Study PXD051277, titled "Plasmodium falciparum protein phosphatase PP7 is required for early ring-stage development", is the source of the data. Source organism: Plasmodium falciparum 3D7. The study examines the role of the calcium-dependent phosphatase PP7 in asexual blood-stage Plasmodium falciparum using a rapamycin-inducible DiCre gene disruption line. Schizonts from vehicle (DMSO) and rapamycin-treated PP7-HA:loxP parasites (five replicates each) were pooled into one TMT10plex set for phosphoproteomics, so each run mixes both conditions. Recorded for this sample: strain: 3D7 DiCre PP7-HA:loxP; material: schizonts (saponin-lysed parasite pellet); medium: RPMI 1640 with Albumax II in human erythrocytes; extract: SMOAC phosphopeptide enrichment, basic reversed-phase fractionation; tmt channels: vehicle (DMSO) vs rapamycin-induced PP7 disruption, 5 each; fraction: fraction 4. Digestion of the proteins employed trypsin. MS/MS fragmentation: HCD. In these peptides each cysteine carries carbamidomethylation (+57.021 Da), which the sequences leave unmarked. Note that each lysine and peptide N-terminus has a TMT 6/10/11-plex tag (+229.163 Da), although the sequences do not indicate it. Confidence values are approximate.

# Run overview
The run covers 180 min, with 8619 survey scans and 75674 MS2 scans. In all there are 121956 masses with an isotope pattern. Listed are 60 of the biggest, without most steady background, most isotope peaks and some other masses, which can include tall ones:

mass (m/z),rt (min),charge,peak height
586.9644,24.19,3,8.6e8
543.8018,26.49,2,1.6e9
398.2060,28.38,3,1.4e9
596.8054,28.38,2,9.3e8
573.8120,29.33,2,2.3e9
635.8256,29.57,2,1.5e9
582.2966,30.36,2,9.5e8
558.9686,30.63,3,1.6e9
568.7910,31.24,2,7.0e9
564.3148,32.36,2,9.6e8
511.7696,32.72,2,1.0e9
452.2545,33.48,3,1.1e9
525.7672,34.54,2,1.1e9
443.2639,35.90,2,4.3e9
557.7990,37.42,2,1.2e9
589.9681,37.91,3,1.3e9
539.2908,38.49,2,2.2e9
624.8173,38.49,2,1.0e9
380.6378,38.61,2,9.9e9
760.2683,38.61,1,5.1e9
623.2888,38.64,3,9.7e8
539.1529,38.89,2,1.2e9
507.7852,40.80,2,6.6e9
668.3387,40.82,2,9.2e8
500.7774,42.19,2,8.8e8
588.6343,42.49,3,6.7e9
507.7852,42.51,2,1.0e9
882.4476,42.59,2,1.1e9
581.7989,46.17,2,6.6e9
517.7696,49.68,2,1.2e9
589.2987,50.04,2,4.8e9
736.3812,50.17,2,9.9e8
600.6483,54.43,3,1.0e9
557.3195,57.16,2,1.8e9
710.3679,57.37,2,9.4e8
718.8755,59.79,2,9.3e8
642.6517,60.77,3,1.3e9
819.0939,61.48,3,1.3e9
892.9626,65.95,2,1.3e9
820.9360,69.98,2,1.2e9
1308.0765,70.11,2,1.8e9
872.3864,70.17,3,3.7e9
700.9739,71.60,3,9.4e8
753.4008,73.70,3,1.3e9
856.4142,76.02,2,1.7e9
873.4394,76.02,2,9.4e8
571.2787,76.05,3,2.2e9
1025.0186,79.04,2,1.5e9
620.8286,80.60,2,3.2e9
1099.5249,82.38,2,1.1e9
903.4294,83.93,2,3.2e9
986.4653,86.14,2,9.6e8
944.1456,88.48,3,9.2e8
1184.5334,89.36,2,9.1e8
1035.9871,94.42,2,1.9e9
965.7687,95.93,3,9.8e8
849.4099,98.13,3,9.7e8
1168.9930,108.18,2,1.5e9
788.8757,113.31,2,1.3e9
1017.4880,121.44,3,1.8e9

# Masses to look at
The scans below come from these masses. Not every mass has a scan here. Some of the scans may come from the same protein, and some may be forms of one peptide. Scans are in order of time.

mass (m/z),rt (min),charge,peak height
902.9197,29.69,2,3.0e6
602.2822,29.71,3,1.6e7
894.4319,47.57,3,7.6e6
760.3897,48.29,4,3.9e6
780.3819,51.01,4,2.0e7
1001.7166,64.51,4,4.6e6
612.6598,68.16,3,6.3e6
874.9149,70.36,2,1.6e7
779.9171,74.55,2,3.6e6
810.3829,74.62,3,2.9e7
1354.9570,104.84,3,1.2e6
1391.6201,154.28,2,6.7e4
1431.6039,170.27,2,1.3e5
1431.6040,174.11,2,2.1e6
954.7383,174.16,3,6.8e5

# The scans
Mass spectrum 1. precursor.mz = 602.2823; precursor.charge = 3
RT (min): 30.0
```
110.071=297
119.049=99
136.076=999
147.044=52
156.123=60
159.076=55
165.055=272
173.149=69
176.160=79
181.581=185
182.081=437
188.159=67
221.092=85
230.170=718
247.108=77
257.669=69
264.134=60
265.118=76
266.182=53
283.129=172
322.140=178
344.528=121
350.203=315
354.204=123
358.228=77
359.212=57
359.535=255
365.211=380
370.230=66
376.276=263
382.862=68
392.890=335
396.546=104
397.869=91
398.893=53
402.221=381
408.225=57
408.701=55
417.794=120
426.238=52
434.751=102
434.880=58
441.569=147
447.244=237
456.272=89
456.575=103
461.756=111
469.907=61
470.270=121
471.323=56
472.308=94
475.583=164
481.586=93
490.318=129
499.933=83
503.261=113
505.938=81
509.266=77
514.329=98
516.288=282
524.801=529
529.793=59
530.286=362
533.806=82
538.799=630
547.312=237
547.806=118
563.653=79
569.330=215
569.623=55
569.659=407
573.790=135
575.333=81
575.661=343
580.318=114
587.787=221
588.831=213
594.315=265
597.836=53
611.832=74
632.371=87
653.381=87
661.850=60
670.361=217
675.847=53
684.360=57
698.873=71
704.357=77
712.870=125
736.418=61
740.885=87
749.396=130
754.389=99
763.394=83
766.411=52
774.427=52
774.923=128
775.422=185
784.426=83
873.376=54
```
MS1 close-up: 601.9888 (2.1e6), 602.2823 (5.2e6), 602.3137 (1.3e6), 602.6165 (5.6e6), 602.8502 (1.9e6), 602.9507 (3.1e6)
Candidate: QRS(ph)REAHQYGTY [very strong]
From: Uncharacterized protein (PF3D7_0813400, C0H4U5)
Annotated peaks: imm Y 136.076 | intact tag 230.170 | b7-H3PO4++ 538.799 | y1 182.081 | imm H 110.071 | b7++ 587.787 | y3-H2O 322.140 | y2 283.129 | b10-H3PO4++ 712.870 | b6-H3PO4++ 470.270 | b5-H3PO4++ 434.751 | b2 514.329 | b11-H3PO4++ 763.394 | b1 358.228 | y2-H2O 265.118 | b2++ 257.669 | b4-H3PO4++ 370.230 | b9-H3PO4++ 684.360 | precursor-H3PO4+++ 569.623

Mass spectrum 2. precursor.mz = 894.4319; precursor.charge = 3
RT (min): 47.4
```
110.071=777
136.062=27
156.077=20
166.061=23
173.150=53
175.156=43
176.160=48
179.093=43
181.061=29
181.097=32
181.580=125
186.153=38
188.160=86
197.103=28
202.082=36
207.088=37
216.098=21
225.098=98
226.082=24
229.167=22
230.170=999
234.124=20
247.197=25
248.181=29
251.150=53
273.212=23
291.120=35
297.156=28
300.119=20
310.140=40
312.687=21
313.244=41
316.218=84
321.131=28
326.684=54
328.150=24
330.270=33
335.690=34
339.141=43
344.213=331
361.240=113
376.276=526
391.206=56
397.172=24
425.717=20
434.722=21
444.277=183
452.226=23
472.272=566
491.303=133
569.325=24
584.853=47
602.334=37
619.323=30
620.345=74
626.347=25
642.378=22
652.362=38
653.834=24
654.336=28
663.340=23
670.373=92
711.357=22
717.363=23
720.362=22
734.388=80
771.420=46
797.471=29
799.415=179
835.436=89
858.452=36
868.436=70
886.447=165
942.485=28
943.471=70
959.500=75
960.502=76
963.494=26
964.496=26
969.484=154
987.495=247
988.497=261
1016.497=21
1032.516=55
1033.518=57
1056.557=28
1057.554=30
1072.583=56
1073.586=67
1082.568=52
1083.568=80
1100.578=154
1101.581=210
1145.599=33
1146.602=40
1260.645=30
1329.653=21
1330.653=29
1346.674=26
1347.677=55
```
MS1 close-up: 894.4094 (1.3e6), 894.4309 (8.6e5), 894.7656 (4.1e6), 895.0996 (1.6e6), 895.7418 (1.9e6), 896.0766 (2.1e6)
Candidate: NQPTESTLHSNLS(ph)QTNEDK [weak]; else NQPTESTLHS(ph)NLSQTNEDK [weak]
From: Major facilitator superfamily domain-containing protein, putative (PF3D7_1440800, Q8IL62)
Annotated peaks under the best match: intact tag 230.170 | imm H 110.071 | b2 472.272 | y1 376.276 | b1 344.213 | b7 isotope 988.497 | b7 987.495 | b8 isotope 1101.581 | a2 444.277 | b5 799.415 | b6 886.447 | b8 1100.578 | b7-H2O 969.484 | y2 491.303 | internal-HS 225.098 | b4 670.373 | y5 835.436 | a1 316.218 | y4 734.388 | a7 isotope 960.502 | a7 959.500 | y3 620.345 | b6-H2O 868.436 | a8 isotope 1073.586 | y7-H3PO4 isotope 1033.518 | a8 1072.583 | y7-H3PO4 1032.516 | internal-LH 251.150 | b8-H2O 1082.568 | a5 771.420 | internal-HSN 339.141 | y8-H3PO4 isotope 1146.602 | internal-PTE-H2O 310.140 | b4-H2O 652.362 | internal-HS-H2O 207.088 | y3-H2O 602.334 | internal-SN 202.082 | a6 858.452 | y8-H3PO4 1145.599 | b9++ 619.323 | internal-HSN-H2O 321.131 | internal-HS-CO 197.103 | b10-H2O++ isotope 654.336 | y10-H3PO4 1346.674 | y6 isotope 964.496 | y6 963.494 | b10-H2O++ 653.834 | b3 569.325 | internal-PTE 328.150 | y4-NH3 717.363 | internal-LHSN 452.226 | a4 642.378 | internal-TN 216.098

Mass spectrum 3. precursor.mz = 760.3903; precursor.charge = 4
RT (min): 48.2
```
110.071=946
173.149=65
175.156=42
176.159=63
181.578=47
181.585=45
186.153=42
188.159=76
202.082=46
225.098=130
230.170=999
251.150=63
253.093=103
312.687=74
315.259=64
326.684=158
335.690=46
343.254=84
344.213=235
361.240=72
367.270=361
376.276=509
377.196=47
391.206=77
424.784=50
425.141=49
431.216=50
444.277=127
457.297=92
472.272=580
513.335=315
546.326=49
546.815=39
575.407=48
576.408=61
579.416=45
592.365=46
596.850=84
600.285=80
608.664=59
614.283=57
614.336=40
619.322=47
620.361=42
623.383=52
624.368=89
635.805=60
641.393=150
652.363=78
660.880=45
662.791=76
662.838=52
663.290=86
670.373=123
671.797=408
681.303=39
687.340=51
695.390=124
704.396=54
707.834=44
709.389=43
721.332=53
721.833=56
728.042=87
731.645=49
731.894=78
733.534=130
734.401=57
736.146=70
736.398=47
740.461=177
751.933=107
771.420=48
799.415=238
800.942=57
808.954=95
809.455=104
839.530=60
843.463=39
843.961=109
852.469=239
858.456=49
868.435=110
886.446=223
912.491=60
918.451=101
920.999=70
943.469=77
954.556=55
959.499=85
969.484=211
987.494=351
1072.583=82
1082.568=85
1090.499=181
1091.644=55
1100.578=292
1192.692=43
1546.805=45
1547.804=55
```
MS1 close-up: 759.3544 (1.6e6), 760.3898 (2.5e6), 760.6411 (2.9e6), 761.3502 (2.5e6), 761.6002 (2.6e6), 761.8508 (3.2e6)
Candidate: NQPTESTLHSNLS(ph)QTNEDKK [very strong]
From: Major facilitator superfamily domain-containing protein, putative (PF3D7_1440800, Q8IL62)
Annotated peaks: intact tag 230.170 | imm H 110.071 | b2 472.272 | y1 376.276 | y2++ 367.270 | b7 987.494 | b8 1100.578 | y11-H3PO4++ 852.469 | b5 799.415 | b1 344.213 | b6 886.446 | b7-H2O 969.484 | internal-HS 225.098 | y2 733.534 | a2 444.277 | y8-H3PO4++ 695.390 | b4 670.373 | b6-H2O 868.435 | y9-H3PO4++ 751.933 | y10-H3PO4++ isotope 809.455 | y10-H3PO4++ 808.954 | b8-H2O 1082.568 | a7 959.499 | y6++ 596.850 | a8 1072.583 | b4-H2O 652.363 | y12-H3PO4++ 920.999 | internal-LH 251.150 | y5 1091.644 | b10++ 662.838 | y3++ 424.784 | internal-ESTL 431.216 | y5++ 546.326 | a6 858.456 | a5 771.420 | b9++ 619.322 | internal-SN 202.082 | y7++ 660.880 | y6 1192.692

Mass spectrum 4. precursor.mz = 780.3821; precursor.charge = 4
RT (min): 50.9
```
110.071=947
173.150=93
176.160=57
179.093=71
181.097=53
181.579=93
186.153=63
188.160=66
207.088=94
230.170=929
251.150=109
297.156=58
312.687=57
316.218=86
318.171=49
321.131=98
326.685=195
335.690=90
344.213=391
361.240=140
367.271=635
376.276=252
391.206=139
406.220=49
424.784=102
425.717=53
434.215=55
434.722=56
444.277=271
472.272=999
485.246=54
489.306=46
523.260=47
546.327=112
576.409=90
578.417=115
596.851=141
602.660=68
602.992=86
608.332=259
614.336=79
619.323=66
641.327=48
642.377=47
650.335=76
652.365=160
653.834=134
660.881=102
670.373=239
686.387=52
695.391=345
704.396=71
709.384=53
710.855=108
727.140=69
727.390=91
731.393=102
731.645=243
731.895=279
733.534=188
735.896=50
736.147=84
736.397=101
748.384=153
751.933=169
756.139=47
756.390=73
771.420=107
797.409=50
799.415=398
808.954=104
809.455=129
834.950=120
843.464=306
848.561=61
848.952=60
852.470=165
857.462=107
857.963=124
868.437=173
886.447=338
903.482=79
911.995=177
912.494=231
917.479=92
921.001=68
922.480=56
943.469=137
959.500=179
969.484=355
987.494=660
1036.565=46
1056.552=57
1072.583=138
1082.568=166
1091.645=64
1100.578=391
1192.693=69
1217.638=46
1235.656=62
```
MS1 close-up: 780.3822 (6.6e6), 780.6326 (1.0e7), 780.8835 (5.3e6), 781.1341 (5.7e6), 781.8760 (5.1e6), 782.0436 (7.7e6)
Against scan 3, the neutral mass is about 79.97 Da heavier. Recurring here: that scan's y2, y2++, y3++, y5, y5++, y6, y6++ and y7++.
Candidate: NQPTESTLHS(ph)NLS(ph)QTNEDKK [moderate]; else NQPTES(ph)TLHSNLS(ph)QTNEDKK [very weak]; else NQPTEST(ph)LHSNLS(ph)QTNEDKK [very weak]
From: Major facilitator superfamily domain-containing protein, putative (PF3D7_1440800, Q8IL62)
Annotated peaks under the best match: b2 472.272 | imm H 110.071 | intact tag 230.170 | b7 987.494 | y2++ 367.271 | b5 799.415 | b1 344.213 | b8 1100.578 | b7-H2O 969.484 | y8-H3PO4++ 695.391 | b6 886.447 | a2 444.277 | y1 376.276 | b4 670.373 | y2 733.534 | a7 959.500 | b6-H2O 868.437 | y9-H3PO4++ 751.933 | b8-H2O 1082.568 | b4-H2O 652.365 | y6++ 596.851 | a8 1072.583 | b10-H3PO4++ 653.834 | y10-H3PO4++ isotope 809.455 | y5++ 546.327 | internal-LH 251.150 | b11-H3PO4++ 710.855 | a5 771.420 | y10-H3PO4++ 808.954 | y3++ 424.784 | y7++ 660.881 | a1 316.218 | y6 1192.693 | b9++ 619.323 | y5 1091.645 | y3 848.561 | a4 642.377 | y4++ 489.306

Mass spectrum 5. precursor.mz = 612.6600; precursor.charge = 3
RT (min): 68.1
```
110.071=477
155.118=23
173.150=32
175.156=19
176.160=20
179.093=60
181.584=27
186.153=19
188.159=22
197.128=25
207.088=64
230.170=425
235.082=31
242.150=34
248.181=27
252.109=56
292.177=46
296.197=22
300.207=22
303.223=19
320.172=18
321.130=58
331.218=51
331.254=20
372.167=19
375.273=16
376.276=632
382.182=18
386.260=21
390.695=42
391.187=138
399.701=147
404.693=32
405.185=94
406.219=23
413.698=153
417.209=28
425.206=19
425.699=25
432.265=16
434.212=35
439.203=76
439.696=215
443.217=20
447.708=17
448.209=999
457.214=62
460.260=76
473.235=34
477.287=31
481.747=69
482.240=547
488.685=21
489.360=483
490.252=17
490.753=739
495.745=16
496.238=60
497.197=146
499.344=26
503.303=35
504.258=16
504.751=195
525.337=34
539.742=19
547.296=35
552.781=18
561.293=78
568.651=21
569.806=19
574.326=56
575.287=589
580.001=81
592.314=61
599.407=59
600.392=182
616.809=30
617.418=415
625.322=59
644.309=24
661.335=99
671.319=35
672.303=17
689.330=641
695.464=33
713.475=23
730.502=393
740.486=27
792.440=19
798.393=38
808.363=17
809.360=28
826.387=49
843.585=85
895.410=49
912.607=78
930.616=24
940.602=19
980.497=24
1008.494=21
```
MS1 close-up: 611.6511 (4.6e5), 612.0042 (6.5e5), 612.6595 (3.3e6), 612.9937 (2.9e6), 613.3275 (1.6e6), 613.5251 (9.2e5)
Candidate: TEDNHS(ph)ILQIK [very strong]
From: Major facilitator superfamily domain-containing protein, putative (PF3D7_1440800, Q8IL62)
Annotated peaks: b6-H3PO4++ 448.209 | b4 689.330 | y1 376.276 | b3 575.287 | y2 489.360 | imm H 110.071 | intact tag 230.170 | y3 617.418 | y4 730.502 | b7-H3PO4++ 504.751 | y3-NH3 600.392 | b5++ 413.698 | b6++ 497.197 | a4 661.335 | b5-NH3++ 405.185 | y5 843.585 | precursor-H3PO4+++ 580.001 | y6-H3PO4 912.607 | b8-H3PO4++ 561.293 | b2 460.260 | y3-H2O 599.407 | b9-H3PO4++ 625.322 | internal-NH 252.109 | y7++ 574.326 | b1 331.218 | b5 826.387 | b6-H3PO4 895.410 | a5 798.393 | b4-H2O 671.319 | a3 547.296 | internal-LQ 242.150 | y7-H3PO4++ 525.337 | b5-H2O++ 404.693 | b5-NH3 809.360 | y4-NH3 713.475 | b6-NH3++ 488.685 | b7-H3PO4 1008.494 | a1 303.223 | b4-NH3 672.303 | a2 432.265

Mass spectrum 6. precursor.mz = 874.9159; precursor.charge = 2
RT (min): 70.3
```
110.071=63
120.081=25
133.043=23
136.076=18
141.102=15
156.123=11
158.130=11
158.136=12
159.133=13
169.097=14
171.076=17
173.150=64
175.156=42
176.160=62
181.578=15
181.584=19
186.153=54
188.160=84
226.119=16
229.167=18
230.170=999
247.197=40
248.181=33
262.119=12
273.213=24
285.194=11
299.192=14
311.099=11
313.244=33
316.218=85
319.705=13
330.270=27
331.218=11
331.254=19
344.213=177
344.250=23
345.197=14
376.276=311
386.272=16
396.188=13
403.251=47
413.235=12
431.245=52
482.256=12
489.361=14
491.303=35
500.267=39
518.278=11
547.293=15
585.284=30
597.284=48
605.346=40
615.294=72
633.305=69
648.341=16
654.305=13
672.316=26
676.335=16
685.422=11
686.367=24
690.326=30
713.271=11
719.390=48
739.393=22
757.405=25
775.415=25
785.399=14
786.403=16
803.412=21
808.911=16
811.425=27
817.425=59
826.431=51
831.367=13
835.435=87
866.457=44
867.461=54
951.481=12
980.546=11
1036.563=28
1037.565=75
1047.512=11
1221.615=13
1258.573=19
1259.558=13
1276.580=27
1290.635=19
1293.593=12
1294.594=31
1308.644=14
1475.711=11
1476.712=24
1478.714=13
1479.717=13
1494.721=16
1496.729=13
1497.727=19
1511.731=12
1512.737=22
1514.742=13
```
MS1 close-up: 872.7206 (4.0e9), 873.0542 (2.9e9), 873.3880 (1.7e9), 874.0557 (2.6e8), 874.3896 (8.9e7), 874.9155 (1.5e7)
Candidate: NSS(ph)DGIFNNDK [strong]
From: Major facilitator superfamily domain-containing protein, putative (PF3D7_1440800, Q8IL62)
Annotated peaks: intact tag 230.170 | y1 376.276 | b1 344.213 | a1 316.218 | b4-H3PO4 615.294 | b2 431.245 | y4 719.390 | a2 403.251 | y5 866.457 | y3 605.346 | b3-H3PO4 500.267 | y2 491.303 | y7 1036.563 | b5-H3PO4 672.316 | imm F 120.081 | b6-H3PO4 785.399 | b2-H2O 413.235 | b4 713.271

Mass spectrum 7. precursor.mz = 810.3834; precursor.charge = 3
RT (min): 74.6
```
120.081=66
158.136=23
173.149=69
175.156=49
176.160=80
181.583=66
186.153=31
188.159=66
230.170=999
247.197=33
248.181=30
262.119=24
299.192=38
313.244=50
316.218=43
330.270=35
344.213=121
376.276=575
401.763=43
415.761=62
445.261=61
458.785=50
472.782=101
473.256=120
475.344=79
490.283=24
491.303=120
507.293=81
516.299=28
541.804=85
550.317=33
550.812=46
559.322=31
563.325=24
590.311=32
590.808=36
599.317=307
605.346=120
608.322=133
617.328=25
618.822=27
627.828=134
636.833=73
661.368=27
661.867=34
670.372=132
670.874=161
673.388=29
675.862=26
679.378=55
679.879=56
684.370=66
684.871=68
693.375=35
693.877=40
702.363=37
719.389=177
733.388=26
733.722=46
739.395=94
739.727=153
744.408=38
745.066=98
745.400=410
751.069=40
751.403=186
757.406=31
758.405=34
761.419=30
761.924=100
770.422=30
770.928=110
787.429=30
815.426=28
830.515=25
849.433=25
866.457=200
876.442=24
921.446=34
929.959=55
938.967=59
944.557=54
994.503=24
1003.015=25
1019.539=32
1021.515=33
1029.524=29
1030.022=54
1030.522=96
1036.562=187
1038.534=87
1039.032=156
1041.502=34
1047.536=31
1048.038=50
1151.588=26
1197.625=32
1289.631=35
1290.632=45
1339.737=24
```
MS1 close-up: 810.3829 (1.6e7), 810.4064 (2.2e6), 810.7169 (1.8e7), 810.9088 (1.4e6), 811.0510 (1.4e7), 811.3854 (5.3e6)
Against scan 6, this peptide measures about 680.31 Da heavier. Recurring here: that scan's b1, y1, y2, y3, y4, y5 and y7.
Candidate: NEKNS(ph)S(ph)DGIFNNDK [very strong]
From: Major facilitator superfamily domain-containing protein, putative (PF3D7_1440800, Q8IL62)
Annotated peaks: intact tag 230.170 | y1 376.276 | y5 866.457 | y7 1036.562 | y4 719.389 | b1 344.213 | b2 473.256 | y3 605.346 | y2 491.303 | b4++ 472.782 | b5-H3PO4++ 507.293 | imm F 120.081 | b3++ 415.761 | a2 445.261 | y12-H3PO4++ 929.959 | b4 944.557 | a1 316.218 | y4-NH3 702.363 | y7-NH3 1019.539 | y8 1151.588 | y5-NH3 849.433 | b3 830.515

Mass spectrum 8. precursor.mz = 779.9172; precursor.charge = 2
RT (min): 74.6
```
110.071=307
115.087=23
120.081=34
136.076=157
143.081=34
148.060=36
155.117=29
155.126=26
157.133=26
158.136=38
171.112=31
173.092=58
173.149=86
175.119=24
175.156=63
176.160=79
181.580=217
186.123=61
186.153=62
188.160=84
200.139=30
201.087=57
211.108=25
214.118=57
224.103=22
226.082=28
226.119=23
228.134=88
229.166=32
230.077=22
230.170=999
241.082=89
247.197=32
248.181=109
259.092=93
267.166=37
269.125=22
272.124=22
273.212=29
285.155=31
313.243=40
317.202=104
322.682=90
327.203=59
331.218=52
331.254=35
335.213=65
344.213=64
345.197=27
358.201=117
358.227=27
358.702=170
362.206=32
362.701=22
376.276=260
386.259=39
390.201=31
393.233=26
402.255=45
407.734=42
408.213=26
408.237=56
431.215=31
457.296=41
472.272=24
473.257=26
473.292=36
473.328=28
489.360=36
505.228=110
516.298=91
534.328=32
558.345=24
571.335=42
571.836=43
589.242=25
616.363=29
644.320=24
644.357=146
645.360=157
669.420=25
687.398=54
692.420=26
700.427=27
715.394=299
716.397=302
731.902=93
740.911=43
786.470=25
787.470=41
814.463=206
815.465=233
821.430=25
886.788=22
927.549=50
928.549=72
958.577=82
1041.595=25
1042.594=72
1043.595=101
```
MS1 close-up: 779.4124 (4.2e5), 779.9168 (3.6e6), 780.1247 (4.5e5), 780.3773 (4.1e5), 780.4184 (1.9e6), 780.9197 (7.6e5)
Candidate: TANQAVINVAAEE [strong]
From: Large ribosomal subunit protein uL4 (PF3D7_0507100, Q8I431)
Annotated peaks: intact tag 230.170 | b5 715.394 | b6 814.463 | b4 644.357 | y2-H2O 259.092 | b3 516.298 | a5 687.398 | b1 331.218 | b7 927.549 | b2 402.255 | y1 148.060 | a4 616.363 | a6 786.470 | b8 1041.595

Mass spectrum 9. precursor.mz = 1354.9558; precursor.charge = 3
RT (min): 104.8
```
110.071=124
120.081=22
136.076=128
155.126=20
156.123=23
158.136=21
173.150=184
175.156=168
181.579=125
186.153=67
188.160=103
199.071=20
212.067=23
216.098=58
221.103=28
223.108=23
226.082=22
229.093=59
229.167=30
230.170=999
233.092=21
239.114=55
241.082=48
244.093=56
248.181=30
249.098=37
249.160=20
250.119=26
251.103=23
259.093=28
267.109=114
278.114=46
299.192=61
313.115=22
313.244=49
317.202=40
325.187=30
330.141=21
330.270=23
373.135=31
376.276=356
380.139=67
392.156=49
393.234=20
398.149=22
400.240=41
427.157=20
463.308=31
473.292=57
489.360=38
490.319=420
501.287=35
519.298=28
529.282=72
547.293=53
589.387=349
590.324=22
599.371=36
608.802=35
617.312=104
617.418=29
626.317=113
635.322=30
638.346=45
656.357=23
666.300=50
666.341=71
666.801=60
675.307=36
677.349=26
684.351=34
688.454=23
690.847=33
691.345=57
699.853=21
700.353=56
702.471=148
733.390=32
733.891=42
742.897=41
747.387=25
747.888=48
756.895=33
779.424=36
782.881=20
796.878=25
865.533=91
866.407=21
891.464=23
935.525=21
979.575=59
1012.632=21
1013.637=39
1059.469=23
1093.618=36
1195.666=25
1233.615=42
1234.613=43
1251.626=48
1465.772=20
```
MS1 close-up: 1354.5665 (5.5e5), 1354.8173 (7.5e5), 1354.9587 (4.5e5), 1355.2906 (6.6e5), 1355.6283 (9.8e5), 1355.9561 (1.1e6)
Candidate: ST(ph)EHLRSNDFIISS(ph)YNEEENNTNNYIVNK [very weak]; else STEHLRS(ph)NDFIISS(ph)YNEEENNTNNYIVNK [very weak]; else ST(ph)EHLRSNDFIIS(ph)SYNEEENNTNNYIVNK [very weak]; else STEHLRS(ph)NDFIIS(ph)SYNEEENNTNNYIVNK [very weak]
From: Major facilitator superfamily domain-containing protein, putative (PF3D7_1440800, Q8IL62), if the peptide is right
Annotated peaks under the best match: intact tag 230.170 | y2 490.319 | y1 376.276 | y3 589.387 | y4 702.471 | imm Y 136.076 | imm H 110.071 | b9-H3PO4++ 626.317 | y5 865.533 | b3-H3PO4 529.282 | b4-H3PO4 666.341 | b9-H2O++ isotope 666.801 | y6 979.575 | y2-NH3 473.292 | b9-H2O++ 666.300 | internal-NNY 392.156 | b9-H3PO4 1251.626 | b2-H3PO4 400.240 | b1 317.202 | y7 1093.618 | b9++ 675.307 | b5-H3PO4 779.424 | internal-NEE 373.135 | imm F 120.081 | b10-H3PO4++ 699.853 | b6-H3PO4 935.525 | internal-NNT 330.141

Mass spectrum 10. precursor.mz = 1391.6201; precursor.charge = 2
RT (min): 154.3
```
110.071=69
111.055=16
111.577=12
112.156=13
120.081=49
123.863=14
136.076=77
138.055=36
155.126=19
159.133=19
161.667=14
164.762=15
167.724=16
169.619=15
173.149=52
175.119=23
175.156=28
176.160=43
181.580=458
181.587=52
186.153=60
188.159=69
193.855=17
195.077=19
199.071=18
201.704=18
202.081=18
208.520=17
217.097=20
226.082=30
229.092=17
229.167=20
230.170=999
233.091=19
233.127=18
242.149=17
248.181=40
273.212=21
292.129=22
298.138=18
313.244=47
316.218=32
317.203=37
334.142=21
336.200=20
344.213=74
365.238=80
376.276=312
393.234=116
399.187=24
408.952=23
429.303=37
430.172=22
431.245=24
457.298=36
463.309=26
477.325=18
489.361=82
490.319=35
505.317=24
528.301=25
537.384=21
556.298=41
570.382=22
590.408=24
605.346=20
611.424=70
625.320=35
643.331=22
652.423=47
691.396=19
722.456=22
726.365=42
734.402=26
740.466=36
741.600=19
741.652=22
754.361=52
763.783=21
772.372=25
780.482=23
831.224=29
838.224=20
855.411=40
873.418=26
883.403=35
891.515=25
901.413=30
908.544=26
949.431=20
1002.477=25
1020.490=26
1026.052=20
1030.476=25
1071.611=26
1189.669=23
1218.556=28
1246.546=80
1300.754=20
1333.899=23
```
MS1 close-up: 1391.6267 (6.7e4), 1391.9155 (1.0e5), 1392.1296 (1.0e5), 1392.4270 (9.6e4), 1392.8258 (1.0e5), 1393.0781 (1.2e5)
Candidate: YYSEEFS(ph)EIS(ph)SYQQYLK [weak]; else YYSEEFS(ph)EISS(ph)YQQYLK [very weak]; else YYSEEFSEIS(ph)S(ph)YQQYLK [very weak]
From: Major facilitator superfamily domain-containing protein, putative (PF3D7_1440800, Q8IL62)
Annotated peaks under the best match: intact tag 230.170 | y1 376.276 | b1 393.234 | y2 489.361 | a1 365.238 | b8-H3PO4 1246.546 | imm Y 136.076 | b4-H2O 754.361 | imm F 120.081 | y3 652.423 | b2 556.298 | b5-H2O 883.403 | b3-H2O 625.320 | b5 901.413 | y6 1071.611 | a5 873.418 | y5 908.544 | b4 772.372 | y5-NH3 891.515 | a2 528.301 | b6-H2O 1030.476 | y4 780.482 | b3 643.331

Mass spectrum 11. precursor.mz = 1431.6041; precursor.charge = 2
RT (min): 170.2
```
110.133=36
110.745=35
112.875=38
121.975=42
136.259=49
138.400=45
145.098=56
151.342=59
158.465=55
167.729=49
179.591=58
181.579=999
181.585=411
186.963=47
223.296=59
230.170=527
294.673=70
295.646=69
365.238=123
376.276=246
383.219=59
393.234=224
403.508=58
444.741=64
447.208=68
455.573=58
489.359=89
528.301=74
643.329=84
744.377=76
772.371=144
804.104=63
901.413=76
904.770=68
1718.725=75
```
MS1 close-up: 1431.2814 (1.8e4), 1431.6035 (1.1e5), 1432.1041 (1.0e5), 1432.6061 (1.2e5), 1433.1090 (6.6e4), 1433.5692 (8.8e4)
Candidate: YYSEEFS(ph)EIS(ph)S(ph)YQQYLK [very weak]; else YYSEEFS(ph)EISS(ph)YQQY(ph)LK [very weak]; else YYSEEFS(ph)EIS(ph)SYQQY(ph)LK [very weak]; else YYSEEFS(ph)EISS(ph)Y(ph)QQYLK [very weak]
From: Major facilitator superfamily domain-containing protein, putative (PF3D7_1440800, Q8IL62), if the peptide is right
Annotated peaks under the best match: intact tag 230.170 | y1 376.276 | b1 393.234 | b4 772.371 | a1 365.238 | y2 489.359 | b3 643.329 | b5 901.413 | a4 744.377 | a2 528.301

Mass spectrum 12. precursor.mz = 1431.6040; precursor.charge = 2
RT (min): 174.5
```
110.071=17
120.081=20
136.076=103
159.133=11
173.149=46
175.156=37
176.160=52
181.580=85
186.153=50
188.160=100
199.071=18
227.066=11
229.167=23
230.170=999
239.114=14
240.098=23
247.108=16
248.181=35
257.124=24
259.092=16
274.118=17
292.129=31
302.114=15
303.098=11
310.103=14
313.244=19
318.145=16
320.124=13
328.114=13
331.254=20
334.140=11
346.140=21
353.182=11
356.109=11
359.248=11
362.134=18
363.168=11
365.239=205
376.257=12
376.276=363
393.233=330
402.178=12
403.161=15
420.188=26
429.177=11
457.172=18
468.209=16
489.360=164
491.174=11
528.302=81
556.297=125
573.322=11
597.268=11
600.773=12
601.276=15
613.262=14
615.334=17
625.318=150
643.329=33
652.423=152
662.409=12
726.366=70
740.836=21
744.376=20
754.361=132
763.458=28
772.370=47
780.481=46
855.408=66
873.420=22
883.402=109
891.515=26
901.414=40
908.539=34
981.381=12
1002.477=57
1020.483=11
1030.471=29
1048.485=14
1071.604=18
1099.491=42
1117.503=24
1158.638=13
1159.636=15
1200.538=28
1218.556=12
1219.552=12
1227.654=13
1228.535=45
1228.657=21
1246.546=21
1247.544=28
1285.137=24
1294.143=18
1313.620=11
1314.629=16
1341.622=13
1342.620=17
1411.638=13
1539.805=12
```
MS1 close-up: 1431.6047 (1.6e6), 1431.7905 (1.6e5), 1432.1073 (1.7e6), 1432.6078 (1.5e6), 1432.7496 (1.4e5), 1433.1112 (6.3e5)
Candidate: YYSEEFS(ph)EIS(ph)S(ph)YQQYLK [strong]
From: Major facilitator superfamily domain-containing protein, putative (PF3D7_1440800, Q8IL62)
Annotated peaks: intact tag 230.170 | y1 376.276 | b1 393.233 | a1 365.239 | y2 489.360 | y3 652.423 | b3-H2O 625.318 | b4-H2O 754.361 | b2 556.297 | b5-H2O 883.402 | imm Y 136.076 | a2 528.302 | b4 772.370 | y4 780.481 | b5 901.414 | y5 908.539 | b3 643.329 | internal-YQ 292.129 | b6-H2O 1030.471 | b8-H3PO4 isotope 1247.544 | y4-NH3 763.458 | y5-NH3 891.515 | internal-YQQ 420.188 | internal-QQ 257.124 | b7-H3PO4 1117.503 | a5 873.420 | b8-H3PO4 1246.546 | imm F 120.081 | a4 744.376 | y6 1071.604 | a3 615.334 | internal-EE 259.092 | b6 1048.485 | a6 1020.483 | y1-NH3 359.248

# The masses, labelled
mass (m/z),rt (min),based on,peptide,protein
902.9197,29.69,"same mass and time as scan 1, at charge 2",QRS(ph)REAHQYGTY,Uncharacterized protein (C0H4U5)
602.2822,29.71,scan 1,QRS(ph)REAHQYGTY,Uncharacterized protein (C0H4U5)
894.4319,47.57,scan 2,NQPTESTLHSNLS(ph)QTNEDK (site uncertain),"Major facilitator superfamily domain-containing protein, putative (Q8IL62)"
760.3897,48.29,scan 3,NQPTESTLHSNLS(ph)QTNEDKK,"Major facilitator superfamily domain-containing protein, putative (Q8IL62)"
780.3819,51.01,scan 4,NQPTESTLHS(ph)NLS(ph)QTNEDKK (site uncertain),"Major facilitator superfamily domain-containing protein, putative (Q8IL62)"
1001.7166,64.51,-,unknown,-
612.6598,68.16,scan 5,TEDNHS(ph)ILQIK,"Major facilitator superfamily domain-containing protein, putative (Q8IL62)"
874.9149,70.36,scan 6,NSS(ph)DGIFNNDK,"Major facilitator superfamily domain-containing protein, putative (Q8IL62)"
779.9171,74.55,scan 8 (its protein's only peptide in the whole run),TANQAVINVAAEE,Large ribosomal subunit protein uL4 (Q8I431) (rests on one peptide)
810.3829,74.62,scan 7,NEKNS(ph)S(ph)DGIFNNDK,"Major facilitator superfamily domain-containing protein, putative (Q8IL62)"
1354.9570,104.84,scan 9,ST(ph)EHLRSNDFIISS(ph)YNEEENNTNNYIVNK (only a guess),"Major facilitator superfamily domain-containing protein, putative (Q8IL62), if the peptide is right"
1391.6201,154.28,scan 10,YYSEEFS(ph)EIS(ph)SYQQYLK (site uncertain),"Major facilitator superfamily domain-containing protein, putative (Q8IL62)"
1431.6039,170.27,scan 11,YYSEEFS(ph)EIS(ph)S(ph)YQQYLK (only a guess),"Major facilitator superfamily domain-containing protein, putative (Q8IL62), if the peptide is right"
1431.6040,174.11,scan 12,YYSEEFS(ph)EIS(ph)S(ph)YQQYLK,"Major facilitator superfamily domain-containing protein, putative (Q8IL62)"
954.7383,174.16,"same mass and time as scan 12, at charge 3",YYSEEFS(ph)EIS(ph)S(ph)YQQYLK,"Major facilitator superfamily domain-containing protein, putative (Q8IL62)"

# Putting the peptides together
- Scans 2, 3, 4, 5, 6, 7, 10 and 12: 6 peptides of Major facilitator superfamily domain-containing protein, putative (PF3D7_1440800, Q8IL62). These scans cover residues 207-226, 284-294, 324-337 and 341-357 of its 582 residues. Scans 9 and 11 may belong here too.